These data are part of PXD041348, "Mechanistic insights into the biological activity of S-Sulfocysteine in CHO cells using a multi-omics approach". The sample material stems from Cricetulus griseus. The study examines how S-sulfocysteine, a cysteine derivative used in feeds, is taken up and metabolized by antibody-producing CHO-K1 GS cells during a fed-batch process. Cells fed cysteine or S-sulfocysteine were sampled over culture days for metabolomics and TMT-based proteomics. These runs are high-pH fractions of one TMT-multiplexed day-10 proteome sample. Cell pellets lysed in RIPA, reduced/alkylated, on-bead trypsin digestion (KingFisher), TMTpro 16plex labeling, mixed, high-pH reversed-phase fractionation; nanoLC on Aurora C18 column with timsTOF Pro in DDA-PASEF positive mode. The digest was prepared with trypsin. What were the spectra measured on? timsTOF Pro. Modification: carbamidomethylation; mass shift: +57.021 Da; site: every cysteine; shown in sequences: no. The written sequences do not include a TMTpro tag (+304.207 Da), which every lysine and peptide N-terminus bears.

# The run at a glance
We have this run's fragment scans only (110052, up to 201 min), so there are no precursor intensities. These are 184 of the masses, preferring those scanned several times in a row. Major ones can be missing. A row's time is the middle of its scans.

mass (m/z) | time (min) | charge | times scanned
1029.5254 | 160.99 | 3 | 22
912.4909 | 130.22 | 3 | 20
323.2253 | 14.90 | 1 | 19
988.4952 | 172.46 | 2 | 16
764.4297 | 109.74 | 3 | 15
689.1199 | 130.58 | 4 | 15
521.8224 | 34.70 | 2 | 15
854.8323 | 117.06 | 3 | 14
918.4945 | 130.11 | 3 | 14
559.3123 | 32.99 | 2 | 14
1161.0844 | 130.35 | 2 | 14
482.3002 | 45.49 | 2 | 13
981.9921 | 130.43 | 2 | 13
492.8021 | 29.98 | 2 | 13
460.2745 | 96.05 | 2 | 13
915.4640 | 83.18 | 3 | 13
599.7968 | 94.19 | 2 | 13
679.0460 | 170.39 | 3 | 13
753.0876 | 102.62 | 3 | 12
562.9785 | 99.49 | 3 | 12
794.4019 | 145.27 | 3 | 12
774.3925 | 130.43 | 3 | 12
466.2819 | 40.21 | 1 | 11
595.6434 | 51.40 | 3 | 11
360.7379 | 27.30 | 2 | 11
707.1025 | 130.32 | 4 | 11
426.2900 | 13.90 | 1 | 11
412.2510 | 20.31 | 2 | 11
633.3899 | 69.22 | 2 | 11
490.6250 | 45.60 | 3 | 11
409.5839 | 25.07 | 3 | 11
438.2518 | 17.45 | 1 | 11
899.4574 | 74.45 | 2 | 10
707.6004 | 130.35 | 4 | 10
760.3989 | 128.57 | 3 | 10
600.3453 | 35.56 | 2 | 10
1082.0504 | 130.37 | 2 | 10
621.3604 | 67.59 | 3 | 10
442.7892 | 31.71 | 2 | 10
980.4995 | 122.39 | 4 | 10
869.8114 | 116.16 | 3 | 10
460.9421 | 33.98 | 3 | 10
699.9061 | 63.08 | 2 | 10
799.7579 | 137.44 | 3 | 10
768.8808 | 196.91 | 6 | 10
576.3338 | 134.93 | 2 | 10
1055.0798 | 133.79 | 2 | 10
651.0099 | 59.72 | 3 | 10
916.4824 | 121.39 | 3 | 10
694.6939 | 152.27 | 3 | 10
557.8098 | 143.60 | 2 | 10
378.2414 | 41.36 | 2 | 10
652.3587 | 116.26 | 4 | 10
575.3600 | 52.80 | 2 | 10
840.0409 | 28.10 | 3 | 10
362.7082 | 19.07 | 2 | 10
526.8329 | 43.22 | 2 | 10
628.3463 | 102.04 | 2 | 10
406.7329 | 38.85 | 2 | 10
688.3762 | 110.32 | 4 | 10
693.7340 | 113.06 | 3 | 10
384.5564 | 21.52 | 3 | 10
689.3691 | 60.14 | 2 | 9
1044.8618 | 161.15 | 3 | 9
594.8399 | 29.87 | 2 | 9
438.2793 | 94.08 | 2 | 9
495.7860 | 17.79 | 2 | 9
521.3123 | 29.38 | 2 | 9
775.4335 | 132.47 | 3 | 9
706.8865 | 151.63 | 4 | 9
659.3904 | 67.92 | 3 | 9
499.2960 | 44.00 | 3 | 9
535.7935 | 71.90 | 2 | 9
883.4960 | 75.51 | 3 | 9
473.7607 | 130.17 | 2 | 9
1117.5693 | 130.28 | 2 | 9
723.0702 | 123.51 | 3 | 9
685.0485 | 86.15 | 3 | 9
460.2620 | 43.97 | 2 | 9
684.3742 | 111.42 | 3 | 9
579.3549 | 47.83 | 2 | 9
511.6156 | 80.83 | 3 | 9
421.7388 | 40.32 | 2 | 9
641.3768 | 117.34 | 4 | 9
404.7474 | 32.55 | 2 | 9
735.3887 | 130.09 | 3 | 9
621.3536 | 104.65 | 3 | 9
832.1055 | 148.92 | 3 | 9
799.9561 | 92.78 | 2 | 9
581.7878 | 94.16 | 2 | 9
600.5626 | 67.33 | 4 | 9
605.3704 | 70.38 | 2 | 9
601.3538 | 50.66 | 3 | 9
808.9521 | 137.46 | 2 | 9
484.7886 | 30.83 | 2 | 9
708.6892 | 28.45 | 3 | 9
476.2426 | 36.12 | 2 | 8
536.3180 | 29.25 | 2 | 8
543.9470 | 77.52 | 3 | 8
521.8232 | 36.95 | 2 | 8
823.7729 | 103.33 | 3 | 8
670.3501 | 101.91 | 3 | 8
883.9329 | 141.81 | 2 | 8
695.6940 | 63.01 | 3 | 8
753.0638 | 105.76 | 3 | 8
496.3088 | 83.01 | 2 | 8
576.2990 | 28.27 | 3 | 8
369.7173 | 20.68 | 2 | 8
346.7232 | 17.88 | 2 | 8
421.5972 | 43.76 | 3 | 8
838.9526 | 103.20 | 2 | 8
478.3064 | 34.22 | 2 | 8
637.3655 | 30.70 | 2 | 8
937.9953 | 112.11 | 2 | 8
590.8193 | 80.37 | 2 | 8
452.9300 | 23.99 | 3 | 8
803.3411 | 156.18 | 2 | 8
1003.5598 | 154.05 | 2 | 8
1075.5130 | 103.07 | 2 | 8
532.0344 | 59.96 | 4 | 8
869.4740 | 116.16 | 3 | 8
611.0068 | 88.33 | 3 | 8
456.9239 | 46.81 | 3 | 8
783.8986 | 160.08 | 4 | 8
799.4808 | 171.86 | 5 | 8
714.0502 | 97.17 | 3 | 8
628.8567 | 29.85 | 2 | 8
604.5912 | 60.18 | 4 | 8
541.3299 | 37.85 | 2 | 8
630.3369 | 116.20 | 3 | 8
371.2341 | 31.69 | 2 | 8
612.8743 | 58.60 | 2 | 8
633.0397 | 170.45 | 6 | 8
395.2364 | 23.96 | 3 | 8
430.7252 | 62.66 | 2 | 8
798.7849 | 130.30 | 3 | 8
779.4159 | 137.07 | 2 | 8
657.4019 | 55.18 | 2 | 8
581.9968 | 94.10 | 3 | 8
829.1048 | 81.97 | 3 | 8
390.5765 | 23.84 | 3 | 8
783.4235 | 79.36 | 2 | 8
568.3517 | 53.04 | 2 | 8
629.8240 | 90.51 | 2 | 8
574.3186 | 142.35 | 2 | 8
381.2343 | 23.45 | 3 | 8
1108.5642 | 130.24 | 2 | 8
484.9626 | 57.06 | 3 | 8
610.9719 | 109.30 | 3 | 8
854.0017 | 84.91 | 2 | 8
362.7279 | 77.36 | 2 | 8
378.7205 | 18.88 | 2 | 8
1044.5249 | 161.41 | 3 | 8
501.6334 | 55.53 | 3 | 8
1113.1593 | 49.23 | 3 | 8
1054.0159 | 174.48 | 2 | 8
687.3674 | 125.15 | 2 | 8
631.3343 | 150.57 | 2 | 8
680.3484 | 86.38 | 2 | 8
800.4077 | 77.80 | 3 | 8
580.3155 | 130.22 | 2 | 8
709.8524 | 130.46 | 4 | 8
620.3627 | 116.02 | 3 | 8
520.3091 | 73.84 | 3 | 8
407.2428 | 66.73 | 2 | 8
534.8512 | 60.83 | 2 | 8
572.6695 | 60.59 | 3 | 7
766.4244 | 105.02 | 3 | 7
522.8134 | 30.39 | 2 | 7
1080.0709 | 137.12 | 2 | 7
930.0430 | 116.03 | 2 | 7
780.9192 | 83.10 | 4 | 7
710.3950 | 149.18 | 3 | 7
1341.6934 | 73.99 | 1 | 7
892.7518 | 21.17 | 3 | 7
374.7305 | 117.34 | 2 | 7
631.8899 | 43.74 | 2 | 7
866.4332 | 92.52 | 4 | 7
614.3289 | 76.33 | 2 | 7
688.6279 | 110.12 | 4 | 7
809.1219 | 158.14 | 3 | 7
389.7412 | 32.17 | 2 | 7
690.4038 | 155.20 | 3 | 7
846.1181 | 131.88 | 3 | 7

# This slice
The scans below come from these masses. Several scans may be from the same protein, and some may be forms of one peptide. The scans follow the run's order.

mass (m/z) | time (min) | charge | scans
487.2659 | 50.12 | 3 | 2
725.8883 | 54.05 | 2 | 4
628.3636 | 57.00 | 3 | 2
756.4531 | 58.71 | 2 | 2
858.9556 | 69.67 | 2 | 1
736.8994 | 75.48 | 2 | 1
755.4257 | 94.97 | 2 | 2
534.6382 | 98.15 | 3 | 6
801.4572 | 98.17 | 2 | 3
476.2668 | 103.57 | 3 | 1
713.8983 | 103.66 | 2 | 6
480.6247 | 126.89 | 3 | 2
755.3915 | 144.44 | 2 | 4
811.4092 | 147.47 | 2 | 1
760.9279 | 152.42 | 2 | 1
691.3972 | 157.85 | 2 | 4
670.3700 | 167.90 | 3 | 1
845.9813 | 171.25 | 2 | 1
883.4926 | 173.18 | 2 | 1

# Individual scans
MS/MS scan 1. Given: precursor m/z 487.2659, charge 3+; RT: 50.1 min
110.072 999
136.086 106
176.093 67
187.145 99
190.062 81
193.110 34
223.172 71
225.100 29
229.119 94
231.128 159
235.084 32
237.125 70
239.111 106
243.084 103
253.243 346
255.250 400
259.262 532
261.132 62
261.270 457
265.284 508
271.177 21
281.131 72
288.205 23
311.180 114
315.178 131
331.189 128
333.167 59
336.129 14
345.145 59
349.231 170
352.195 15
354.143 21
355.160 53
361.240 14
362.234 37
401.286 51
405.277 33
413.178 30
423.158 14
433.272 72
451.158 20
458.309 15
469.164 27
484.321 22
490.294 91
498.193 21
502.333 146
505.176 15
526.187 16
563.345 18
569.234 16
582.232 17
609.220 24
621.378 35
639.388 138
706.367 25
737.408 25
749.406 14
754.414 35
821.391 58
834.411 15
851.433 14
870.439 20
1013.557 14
Identified fragments: H immonium 110.072, y4 502.333, y5 639.388, b3 490.294, b2 433.272, b6 821.391, y3 401.286, b1 362.234, y6 754.414, y5-H2O 621.378, a2 405.277, int. TDDH 469.164, b5 706.367, y2 288.205, y4-H2O 484.321, y2-NH3 271.177, int. HTL 352.195, y7-H2O 851.433
Leading candidate: GAGTDDHTLIR [very high]
Protein: Annexin (H671_1g1311, A0A061IML2)

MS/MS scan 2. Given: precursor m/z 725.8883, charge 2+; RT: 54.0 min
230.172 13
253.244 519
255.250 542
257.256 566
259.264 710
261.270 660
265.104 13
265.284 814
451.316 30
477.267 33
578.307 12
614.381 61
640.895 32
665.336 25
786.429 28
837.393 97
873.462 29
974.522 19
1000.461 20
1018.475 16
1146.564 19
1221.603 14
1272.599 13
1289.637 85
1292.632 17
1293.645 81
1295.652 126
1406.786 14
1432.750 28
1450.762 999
Identified fragments: parent 1450.762, b6 837.393, y2 614.381, b2 477.267, y1 451.316, y5 873.462, y4 786.429, b4 665.336, b7 1000.461, y6 974.522, b3 578.307
Leading candidate: GDTSGDYK [high]
Protein: Annexin (H671_1g1311, A0A061IML2)

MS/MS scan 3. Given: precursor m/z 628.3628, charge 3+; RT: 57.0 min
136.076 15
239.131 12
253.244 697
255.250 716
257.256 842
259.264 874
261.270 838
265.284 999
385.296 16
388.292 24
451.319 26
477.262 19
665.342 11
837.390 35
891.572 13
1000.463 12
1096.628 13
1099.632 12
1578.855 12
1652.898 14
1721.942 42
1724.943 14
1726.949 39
Against scan 2, this peptide measures about 432.30 Da heavier. Shared peaks include scan 2's b2, b4, b6 and y1.
Identified fragments: b6 837.390, y1 451.319, b2 477.262, Y immonium 136.076, b4 665.342
Leading candidate: GDTSGDYKK [high]
Protein: Annexin (H671_1g1311, A0A061IML2)

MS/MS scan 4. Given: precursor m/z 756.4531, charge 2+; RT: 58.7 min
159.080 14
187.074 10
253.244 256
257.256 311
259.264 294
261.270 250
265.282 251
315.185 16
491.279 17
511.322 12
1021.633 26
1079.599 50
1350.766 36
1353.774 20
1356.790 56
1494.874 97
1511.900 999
Identified fragments: parent 1511.900, y6 1021.633, b2 491.279, y6²⁺ 511.322
Leading candidate: ADAETLRK [low]
Protein: Annexin (H671_1g1311, A0A061IML2), if the peptide is right

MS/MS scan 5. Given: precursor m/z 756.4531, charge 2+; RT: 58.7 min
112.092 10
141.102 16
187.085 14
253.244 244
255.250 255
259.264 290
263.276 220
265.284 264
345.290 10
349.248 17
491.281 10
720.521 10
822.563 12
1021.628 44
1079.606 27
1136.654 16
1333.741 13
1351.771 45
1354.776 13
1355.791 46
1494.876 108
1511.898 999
Identified fragments: parent 1511.898, y6 1021.628, y7 1136.654, b2 491.281
Leading candidate: ADAETLRK [high]
Protein: Annexin (H671_1g1311, A0A061IML2)

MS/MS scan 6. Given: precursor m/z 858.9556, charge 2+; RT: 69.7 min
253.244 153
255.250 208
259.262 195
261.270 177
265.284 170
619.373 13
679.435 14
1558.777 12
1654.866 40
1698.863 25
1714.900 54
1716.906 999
Identified fragments: parent 1716.906, y3 679.435, b3 619.373
Leading candidate: NSIGCSDVEK [low]
Protein: LOW QUALITY PROTEIN: PAX3- and PAX7-binding protein 1 isoform X2 (Paxbp1, A0A9J7JI55), if the peptide is right

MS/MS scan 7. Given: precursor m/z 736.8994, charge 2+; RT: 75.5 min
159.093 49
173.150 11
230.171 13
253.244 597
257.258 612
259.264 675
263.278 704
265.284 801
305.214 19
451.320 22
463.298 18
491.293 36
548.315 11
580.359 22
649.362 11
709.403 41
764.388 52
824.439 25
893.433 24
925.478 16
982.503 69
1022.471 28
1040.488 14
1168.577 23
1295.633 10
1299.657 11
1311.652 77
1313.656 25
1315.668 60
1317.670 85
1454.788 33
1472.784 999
Identified fragments: parent 1472.784, y6 982.503, b4 764.388, W immonium 159.093, y3 709.403, b1 491.293, b6 1022.471, y4 824.439, b5 893.433, y1 451.320, y2 580.359, whole tag 305.214, a1 463.298, y5 925.478, b2 548.315, b3 649.362
Leading candidate: WGTDEEK [high]
Protein: Annexin (H671_1g1311, A0A061IML2)

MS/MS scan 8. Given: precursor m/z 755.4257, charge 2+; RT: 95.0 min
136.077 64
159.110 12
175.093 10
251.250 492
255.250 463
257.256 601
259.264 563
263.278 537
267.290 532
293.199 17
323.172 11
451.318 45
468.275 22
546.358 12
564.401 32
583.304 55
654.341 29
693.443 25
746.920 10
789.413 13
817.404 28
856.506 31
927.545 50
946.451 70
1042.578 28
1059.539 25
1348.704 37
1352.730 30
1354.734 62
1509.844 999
Identified fragments: parent 1509.844, b5 946.451, Y immonium 136.077, b2 583.304, y5 927.545, y1 451.318, y2 564.401, y4 856.506, b3 654.341, y6 1042.578, b4 817.404, y3 693.443, b6 1059.539, b1 468.275, a4 789.413, parent-NH3²⁺ 746.920
Leading candidate: YDAYELK [high]
Protein: Annexin (H671_1g1311, A0A061IML2)

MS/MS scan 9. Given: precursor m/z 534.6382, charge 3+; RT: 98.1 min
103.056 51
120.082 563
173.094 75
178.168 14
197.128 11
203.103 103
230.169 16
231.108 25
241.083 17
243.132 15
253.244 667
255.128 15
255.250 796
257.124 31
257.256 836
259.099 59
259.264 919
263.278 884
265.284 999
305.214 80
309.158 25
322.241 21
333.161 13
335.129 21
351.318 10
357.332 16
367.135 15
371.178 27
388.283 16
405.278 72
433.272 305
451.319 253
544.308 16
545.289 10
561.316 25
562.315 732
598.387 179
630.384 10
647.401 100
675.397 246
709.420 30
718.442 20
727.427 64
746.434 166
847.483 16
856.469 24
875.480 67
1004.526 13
Identified fragments: b2 562.315, F immonium 120.082, b1 433.272, y1 451.319, b3 675.397, y2 598.387, b4 746.434, a3 647.401, whole tag 305.214, a1 405.278, b5 875.480, y3 727.427, y3-H2O 709.420, y4 856.469, a4 718.442, a5 847.483, b2-H2O 544.308, b6 1004.526, b2-NH3 545.289
Leading candidate: QEIAEEFK [very high]
Protein: Annexin (H671_1g1311, A0A061IML2)

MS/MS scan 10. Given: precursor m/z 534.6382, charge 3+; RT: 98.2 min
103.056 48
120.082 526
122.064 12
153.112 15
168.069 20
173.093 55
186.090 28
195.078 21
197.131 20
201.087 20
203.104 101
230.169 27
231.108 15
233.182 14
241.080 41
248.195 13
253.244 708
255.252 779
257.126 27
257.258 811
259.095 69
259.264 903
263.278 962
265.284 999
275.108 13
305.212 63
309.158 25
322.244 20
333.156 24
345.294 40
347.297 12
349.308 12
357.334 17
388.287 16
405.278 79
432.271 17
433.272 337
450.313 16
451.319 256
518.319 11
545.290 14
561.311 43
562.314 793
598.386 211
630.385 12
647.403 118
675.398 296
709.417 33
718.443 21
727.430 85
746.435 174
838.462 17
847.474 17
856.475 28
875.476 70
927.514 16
The same precursor as scan 9 and at about the same time. Recurring here: that scan's b2, b3, b4, b5, y1, y2, y3 and y4.
Identified fragments: b2 562.314, F immonium 120.082, b1 433.272, b3 675.398, y1 451.319, y2 598.386, b4 746.435, a3 647.403, y3 727.430, a1 405.278, b5 875.476, whole tag 305.212, y3-H2O 709.417, y4 856.475, a4 718.443, y4-H2O 838.462, y5 927.514, b2-NH3 545.290
Leading candidate: QEIAEEFK [very high]
Protein: Annexin (H671_1g1311, A0A061IML2)

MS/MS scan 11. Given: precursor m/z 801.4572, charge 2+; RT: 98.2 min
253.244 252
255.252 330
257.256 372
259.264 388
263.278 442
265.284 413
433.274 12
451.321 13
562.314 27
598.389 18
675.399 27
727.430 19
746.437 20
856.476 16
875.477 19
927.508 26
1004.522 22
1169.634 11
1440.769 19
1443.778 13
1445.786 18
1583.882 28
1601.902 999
Same neutral mass as scan 9, in a different charge state and at about the same time. Recurring here: that scan's b3, b4, b5, b6, y1, y2, y3 and y4.
Identified fragments: parent 1601.902, b2 562.314, b3 675.399, y5 927.508, b6 1004.522, b4 746.437, b5 875.477, y3 727.430, y2 598.389, y4 856.476, y1 451.321, b1 433.274, y7 1169.634
Leading candidate: QEIAEEFK [high]
Protein: Annexin (H671_1g1311, A0A061IML2)

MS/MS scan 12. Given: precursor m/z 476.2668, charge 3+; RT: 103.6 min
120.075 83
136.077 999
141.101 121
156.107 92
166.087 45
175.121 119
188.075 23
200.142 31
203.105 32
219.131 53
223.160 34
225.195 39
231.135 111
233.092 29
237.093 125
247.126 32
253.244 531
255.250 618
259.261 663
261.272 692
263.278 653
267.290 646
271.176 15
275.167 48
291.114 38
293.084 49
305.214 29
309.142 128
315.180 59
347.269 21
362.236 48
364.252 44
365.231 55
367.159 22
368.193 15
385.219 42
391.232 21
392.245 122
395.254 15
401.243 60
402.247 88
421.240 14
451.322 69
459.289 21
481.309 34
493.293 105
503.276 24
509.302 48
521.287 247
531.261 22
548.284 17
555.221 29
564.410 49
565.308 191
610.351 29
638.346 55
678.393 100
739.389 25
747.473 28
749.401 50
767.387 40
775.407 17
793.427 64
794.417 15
Identified fragments: Y immonium 136.077, b2 521.287, y4 565.308, b1 392.245, y1 175.121, a2 493.293, y5 678.393, y3 402.247, y6 793.427, b4 749.401, a1 364.252, y3-NH3 385.219, whole tag 305.214, b2-H2O 503.276, y6-H2O 775.407, y4-NH3 548.284, y2-NH3 271.176
Leading candidate: SEIDLYNIR [very high]
Protein: Annexin (H671_1g1311, A0A061IML2)

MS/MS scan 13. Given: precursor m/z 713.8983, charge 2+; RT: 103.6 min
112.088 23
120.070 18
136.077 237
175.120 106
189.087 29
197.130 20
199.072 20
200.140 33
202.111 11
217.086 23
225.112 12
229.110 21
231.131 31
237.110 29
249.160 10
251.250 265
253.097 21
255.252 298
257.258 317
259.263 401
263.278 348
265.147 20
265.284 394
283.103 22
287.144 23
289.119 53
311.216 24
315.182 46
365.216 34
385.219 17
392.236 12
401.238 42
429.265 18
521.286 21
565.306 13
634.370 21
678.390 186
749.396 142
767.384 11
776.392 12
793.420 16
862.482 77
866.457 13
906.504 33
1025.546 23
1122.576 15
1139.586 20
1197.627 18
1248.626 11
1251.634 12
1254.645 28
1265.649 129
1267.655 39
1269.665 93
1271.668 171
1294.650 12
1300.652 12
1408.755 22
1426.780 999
The same neutral mass as scan 12, in a different charge state and at about the same time. Recurring here: scan 12's b2, b4, y1, y4, y5 and y6.
Identified fragments: parent 1426.780, Y immonium 136.077, y5 678.390, b4 749.396, y1 175.120, b5 862.482, y7 906.504, b6 1025.546, R-NH3 immonium 112.088, b3 634.370, b2 521.286, b7 1139.586, y3-NH3 385.219, y6 793.420, y4 565.306, y6-NH3 776.392
Leading candidate: SEIDLYNIR [very high]
Protein: Annexin (H671_1g1311, A0A061IML2)

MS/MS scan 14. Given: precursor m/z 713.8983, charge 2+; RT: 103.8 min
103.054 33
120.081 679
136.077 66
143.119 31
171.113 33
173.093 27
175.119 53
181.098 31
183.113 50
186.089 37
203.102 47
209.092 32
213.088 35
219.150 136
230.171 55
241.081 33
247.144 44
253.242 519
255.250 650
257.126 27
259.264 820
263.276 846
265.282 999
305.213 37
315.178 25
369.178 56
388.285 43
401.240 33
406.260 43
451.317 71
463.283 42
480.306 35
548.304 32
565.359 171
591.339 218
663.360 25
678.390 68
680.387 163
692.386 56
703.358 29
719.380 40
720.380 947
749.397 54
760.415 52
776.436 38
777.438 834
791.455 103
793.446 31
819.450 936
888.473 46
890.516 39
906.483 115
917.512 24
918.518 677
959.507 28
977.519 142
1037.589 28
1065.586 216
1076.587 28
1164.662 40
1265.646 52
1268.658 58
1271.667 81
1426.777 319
Identified fragments: parent 1426.777, y5 678.390, Y immonium 136.077, b4 749.397, y1 175.119, whole tag 305.213
Leading candidate: SEIDLYNIR [low] or TRSQSGSRSR via the M+1 peak [very low]
Protein: Annexin (H671_1g1311, A0A061IML2), if the peptide is right
Further peaks fit a co-eluting peptide: TGQEVVFVAEPDNK, 3+, precursor 714.40. Ions: y1 451.317, b2 463.283, y2 565.359, b3 591.339, y3 680.387, b4 720.380, y4 777.438, b5 819.450, y5 906.483, b6 918.518, y6 977.519, b7 1065.586, y7 1076.587, b8 1164.662

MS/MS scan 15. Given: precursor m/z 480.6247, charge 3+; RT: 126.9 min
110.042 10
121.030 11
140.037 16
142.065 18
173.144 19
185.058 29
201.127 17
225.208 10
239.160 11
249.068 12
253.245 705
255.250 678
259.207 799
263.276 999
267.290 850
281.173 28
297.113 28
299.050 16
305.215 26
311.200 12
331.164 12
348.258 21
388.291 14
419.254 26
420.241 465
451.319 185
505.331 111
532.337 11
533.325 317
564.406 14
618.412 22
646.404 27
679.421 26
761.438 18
Identified fragments: b1 420.241, b2 533.325, y1 451.319, a2 505.331, b3 646.404, whole tag 305.215, y3 679.421, a3 618.412, b4 761.438, y2 564.406
Leading candidate: DLIDDLK [low] or DLLDDLK [low]
Protein: Annexin (H671_1g1311, A0A061IML2)

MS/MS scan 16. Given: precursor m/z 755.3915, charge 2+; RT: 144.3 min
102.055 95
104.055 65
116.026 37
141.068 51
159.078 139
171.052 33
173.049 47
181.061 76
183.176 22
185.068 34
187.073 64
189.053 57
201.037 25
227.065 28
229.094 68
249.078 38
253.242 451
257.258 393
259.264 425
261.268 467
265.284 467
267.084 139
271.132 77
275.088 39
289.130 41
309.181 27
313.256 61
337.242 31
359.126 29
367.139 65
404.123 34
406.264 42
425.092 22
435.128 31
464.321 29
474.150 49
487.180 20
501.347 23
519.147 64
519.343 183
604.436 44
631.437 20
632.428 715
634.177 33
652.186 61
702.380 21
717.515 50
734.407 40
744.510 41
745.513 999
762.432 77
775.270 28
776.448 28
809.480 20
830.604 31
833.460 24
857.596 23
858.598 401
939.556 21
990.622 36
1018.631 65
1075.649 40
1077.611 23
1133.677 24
Identified fragments: b4 745.513, b3 632.428, b5 858.598, b2 519.343, E immonium 102.055, b6 1018.631, y6 652.186, a4 717.515, y5-H2O 474.150, a3 604.436, b1 406.264, b7 1075.649, int. CGGE 404.123, y6-H2O 634.177, a5 830.604
Leading candidate: TLLLLCGGEDD [very high]
Protein: Annexin (H671_1g1311, A0A061IML2)

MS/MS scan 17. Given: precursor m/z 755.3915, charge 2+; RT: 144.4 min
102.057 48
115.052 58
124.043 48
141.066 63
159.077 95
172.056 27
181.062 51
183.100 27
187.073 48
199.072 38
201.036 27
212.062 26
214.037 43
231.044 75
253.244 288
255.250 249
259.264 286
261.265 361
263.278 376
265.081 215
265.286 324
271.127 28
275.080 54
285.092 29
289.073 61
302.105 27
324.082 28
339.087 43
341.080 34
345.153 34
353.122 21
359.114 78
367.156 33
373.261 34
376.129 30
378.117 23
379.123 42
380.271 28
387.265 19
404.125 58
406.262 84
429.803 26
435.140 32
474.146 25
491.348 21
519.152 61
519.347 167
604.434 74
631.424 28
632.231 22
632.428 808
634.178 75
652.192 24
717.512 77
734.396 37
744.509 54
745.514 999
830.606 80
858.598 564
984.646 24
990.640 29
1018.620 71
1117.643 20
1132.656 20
The same precursor as scan 16 and at about the same time. Shared peaks include that scan's b1, b2, b3, b4, b5, b6 and y6.
Identified fragments: b4 745.514, b3 632.428, b5 858.598, b2 519.347, int. GE-CO 159.077, b1 406.262, a5 830.606, y6-H2O 634.178, a3 604.434, b6 1018.620, int. CGGE 404.125, int. CGG 275.080, int. GE 187.073, y4 435.140, a6 990.640, y5-H2O 474.146, y6 652.192, y3 378.117, a2 491.348, b8 1132.656
Leading candidate: TLLLLCGGEDD [very high]
Protein: Annexin (H671_1g1311, A0A061IML2)

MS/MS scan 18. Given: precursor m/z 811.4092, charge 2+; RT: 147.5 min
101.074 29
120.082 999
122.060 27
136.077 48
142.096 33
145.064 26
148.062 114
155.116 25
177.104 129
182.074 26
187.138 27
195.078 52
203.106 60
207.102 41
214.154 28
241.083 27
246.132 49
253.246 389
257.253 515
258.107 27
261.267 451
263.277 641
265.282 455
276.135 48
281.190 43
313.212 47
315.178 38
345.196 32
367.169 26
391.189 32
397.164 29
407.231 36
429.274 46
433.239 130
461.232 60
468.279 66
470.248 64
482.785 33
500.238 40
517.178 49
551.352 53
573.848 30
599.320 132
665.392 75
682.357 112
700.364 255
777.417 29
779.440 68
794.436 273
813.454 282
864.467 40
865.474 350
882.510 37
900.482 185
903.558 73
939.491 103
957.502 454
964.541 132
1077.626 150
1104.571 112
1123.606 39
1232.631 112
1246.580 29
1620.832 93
Identified fragments: F immonium 120.082, b6 957.502, b4 813.454, b3 700.364, b5 900.482, b2 599.320, y1 148.062, b7 1104.571, b3-H2O 682.357, b8 1232.631, b6-H2O 939.491, b1 468.279, Y immonium 136.077, y4-H2O 500.238
Leading candidate: YMTISGFQIEE [very high]
Protein: Annexin (H671_1g1311, A0A061IML2)

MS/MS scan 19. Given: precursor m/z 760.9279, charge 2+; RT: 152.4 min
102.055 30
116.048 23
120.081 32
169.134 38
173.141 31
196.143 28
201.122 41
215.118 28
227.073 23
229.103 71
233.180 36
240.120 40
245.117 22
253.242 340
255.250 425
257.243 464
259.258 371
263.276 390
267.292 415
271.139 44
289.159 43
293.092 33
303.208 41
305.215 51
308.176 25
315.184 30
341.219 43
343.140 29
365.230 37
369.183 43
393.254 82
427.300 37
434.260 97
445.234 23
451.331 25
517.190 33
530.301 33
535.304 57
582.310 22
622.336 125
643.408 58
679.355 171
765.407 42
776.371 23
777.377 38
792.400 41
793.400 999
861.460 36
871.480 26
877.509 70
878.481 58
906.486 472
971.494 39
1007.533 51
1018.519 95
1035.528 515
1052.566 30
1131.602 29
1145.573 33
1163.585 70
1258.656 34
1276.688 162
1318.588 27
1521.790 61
Identified fragments: b5 793.400, b7 1035.528, b6 906.486, b4 679.355, b3 622.336, b1 434.260, b8 1163.585, b2 535.304, whole tag 305.215, a7 1007.533, a5 765.407, b9-H2O 1258.656, b8-H2O 1145.573, E immonium 102.055, b5-NH3 776.371
Leading candidate: ETSGNLEQLLL [very high]
Protein: Annexin (H671_1g1311, A0A061IML2)

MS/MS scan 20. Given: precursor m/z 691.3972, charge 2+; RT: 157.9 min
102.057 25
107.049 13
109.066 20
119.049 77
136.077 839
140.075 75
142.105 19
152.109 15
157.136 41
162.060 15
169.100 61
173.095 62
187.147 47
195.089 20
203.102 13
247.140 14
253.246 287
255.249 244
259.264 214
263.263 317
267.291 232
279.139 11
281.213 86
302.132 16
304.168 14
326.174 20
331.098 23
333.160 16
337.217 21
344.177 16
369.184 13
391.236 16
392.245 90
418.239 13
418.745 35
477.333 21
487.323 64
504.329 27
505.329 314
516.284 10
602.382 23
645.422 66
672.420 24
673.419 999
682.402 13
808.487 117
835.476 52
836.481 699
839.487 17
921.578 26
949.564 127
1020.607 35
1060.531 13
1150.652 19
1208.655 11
Identified fragments: b4 673.419, Y immonium 136.077, b5 836.481, b2 505.329, b6 949.564, a5 808.487, b1 392.245, a4 645.422, b2-H2O 487.323, b7 1020.607, b3 602.382, a2 477.333, y3-H2O 344.177, int. AET 302.132, int. PAYLA 516.284
Leading candidate: SIPAYLAETL [very high]
Protein: Annexin (H671_1g1311, A0A061IML2)

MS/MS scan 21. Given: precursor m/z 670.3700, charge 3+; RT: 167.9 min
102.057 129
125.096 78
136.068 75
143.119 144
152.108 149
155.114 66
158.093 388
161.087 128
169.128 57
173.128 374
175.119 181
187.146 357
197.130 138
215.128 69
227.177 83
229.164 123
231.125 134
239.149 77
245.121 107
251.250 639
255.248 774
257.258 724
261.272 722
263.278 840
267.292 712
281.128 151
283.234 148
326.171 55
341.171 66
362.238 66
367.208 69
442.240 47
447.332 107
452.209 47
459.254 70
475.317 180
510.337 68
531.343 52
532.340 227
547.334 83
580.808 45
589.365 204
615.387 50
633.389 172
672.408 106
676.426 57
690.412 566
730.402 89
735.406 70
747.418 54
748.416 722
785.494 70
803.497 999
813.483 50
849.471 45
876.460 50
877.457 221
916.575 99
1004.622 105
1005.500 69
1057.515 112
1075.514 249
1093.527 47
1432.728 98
Identified fragments: y7 803.497, b5 748.416, y6 690.412, y1-NH3 158.093, b8-H2O 1075.514, b3 532.340, b6 877.457, y5 589.365, y1 175.119, b2 475.317, b4 633.389, y2-NH3 245.121, y6-H2O 672.408, y8 916.575, b5-H2O 730.402, y7-H2O 785.494, y4-NH3 459.254, b1 362.238, b8 1093.527
Leading candidate: GLGTDEESILTLLTSR [very high]
Protein: Annexin (H671_1g1311, A0A061IML2)

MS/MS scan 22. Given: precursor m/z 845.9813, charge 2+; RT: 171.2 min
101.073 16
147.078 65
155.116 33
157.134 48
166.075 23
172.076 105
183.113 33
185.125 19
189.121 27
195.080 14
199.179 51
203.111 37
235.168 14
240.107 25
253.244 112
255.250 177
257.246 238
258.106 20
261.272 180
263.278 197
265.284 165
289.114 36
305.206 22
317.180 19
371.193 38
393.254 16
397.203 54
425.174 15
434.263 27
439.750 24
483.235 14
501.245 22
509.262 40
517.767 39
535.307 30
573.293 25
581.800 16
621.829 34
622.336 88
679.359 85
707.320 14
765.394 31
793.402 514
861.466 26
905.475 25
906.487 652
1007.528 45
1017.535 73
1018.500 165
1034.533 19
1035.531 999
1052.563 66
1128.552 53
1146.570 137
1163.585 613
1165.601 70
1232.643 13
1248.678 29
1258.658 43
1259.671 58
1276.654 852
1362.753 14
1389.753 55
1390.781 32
Relative to scan 19, the neutral mass is about 170.11 Da heavier. Shared peaks include scan 19's b1, b2, b3, b4, b5, b6, b7 and b8.
Identified fragments: b7 1035.531, b9 1276.654, b6 906.487, b8 1163.585, b5 793.402, b7-NH3 1018.500, b8-NH3 1146.570, b3 622.336, b4 679.359, b9-H2O M+1 1259.671, b10 1389.753, a7 1007.528, b9-H2O 1258.658, int. LEQ 371.193, b2 535.307, a9 1248.678, y2 189.121, b1 434.263
Leading candidate: ETSGNLEQLLLAV [very high]
Protein: Annexin (H671_1g1311, A0A061IML2)

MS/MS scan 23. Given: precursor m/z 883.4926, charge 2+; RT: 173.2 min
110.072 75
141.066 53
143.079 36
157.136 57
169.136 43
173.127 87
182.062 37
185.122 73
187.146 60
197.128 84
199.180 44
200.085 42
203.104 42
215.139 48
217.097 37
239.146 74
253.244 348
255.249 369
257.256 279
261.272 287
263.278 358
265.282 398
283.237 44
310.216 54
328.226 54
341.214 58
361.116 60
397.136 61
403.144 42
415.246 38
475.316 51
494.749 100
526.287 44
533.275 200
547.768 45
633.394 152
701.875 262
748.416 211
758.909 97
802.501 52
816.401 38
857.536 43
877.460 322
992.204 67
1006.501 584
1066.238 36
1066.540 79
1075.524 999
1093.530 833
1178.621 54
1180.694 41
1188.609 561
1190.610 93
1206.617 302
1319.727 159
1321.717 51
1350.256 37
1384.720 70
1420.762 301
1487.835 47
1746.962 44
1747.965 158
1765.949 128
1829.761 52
Relative to scan 21, this peptide measures about 243.12 Da lighter. Recurring here: that scan's b2, b4, b5, b6 and b8.
Identified fragments: b8-H2O 1075.524, b8 1093.530, b7 1006.501, b9-H2O 1188.609, b6 877.460, b9 1206.617, b11 1420.762, b5 748.416, b4 633.394, y3-H2O 328.226, a9 1178.621, b2 475.316, y2-H2O 215.139, int. GTDE 403.144
Leading candidate: GLGTDEESILTLLT [very high]
Protein: Annexin (H671_1g1311, A0A061IML2)

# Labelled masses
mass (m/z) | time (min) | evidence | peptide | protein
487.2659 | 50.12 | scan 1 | GAGTDDHTLIR | Annexin (A0A061IML2)
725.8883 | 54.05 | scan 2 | GDTSGDYK | Annexin (A0A061IML2)
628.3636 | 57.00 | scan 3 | GDTSGDYKK | Annexin (A0A061IML2)
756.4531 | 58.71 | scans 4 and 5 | ADAETLRK | Annexin (A0A061IML2)
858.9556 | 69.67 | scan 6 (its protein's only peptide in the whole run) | NSIGCSDVEK (uncertain) | Paxbp1, if the peptide is right (rests on one peptide)
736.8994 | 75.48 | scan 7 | WGTDEEK | Annexin (A0A061IML2)
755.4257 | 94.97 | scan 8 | YDAYELK | Annexin (A0A061IML2)
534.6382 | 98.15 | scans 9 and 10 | QEIAEEFK | Annexin (A0A061IML2)
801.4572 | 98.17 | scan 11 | QEIAEEFK | Annexin (A0A061IML2)
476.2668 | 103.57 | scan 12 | SEIDLYNIR | Annexin (A0A061IML2)
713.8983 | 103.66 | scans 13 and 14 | SEIDLYNIR | Annexin (A0A061IML2)
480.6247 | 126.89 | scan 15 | DLIDDLK (I or L uncertain) | Annexin (A0A061IML2)
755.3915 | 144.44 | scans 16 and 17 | TLLLLCGGEDD | Annexin (A0A061IML2)
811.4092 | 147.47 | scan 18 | YMTISGFQIEE | Annexin (A0A061IML2)
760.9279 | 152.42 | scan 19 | ETSGNLEQLLL | Annexin (A0A061IML2)
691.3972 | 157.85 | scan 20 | SIPAYLAETL | Annexin (A0A061IML2)
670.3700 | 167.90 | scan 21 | GLGTDEESILTLLTSR | Annexin (A0A061IML2)
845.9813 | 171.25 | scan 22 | ETSGNLEQLLLAV | Annexin (A0A061IML2)
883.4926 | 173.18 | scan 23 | GLGTDEESILTLLT | Annexin (A0A061IML2)

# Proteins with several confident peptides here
- Scans 1, 2, 3, 5, 7, 8, 9, 10, 11, 12, 13, 15, 16, 17, 18, 19, 20, 21, 22 and 23: 16 peptides of Annexin (H671_1g1311, A0A061IML2). These scans cover residues 163-170, 174-189, 195-202, 208-214, 235-241, 331-337, 357-367, 372-384, 390-399, 405-415, 421-429 and 446-465 of its 465 residues. Scans 4 and 14 may belong here too.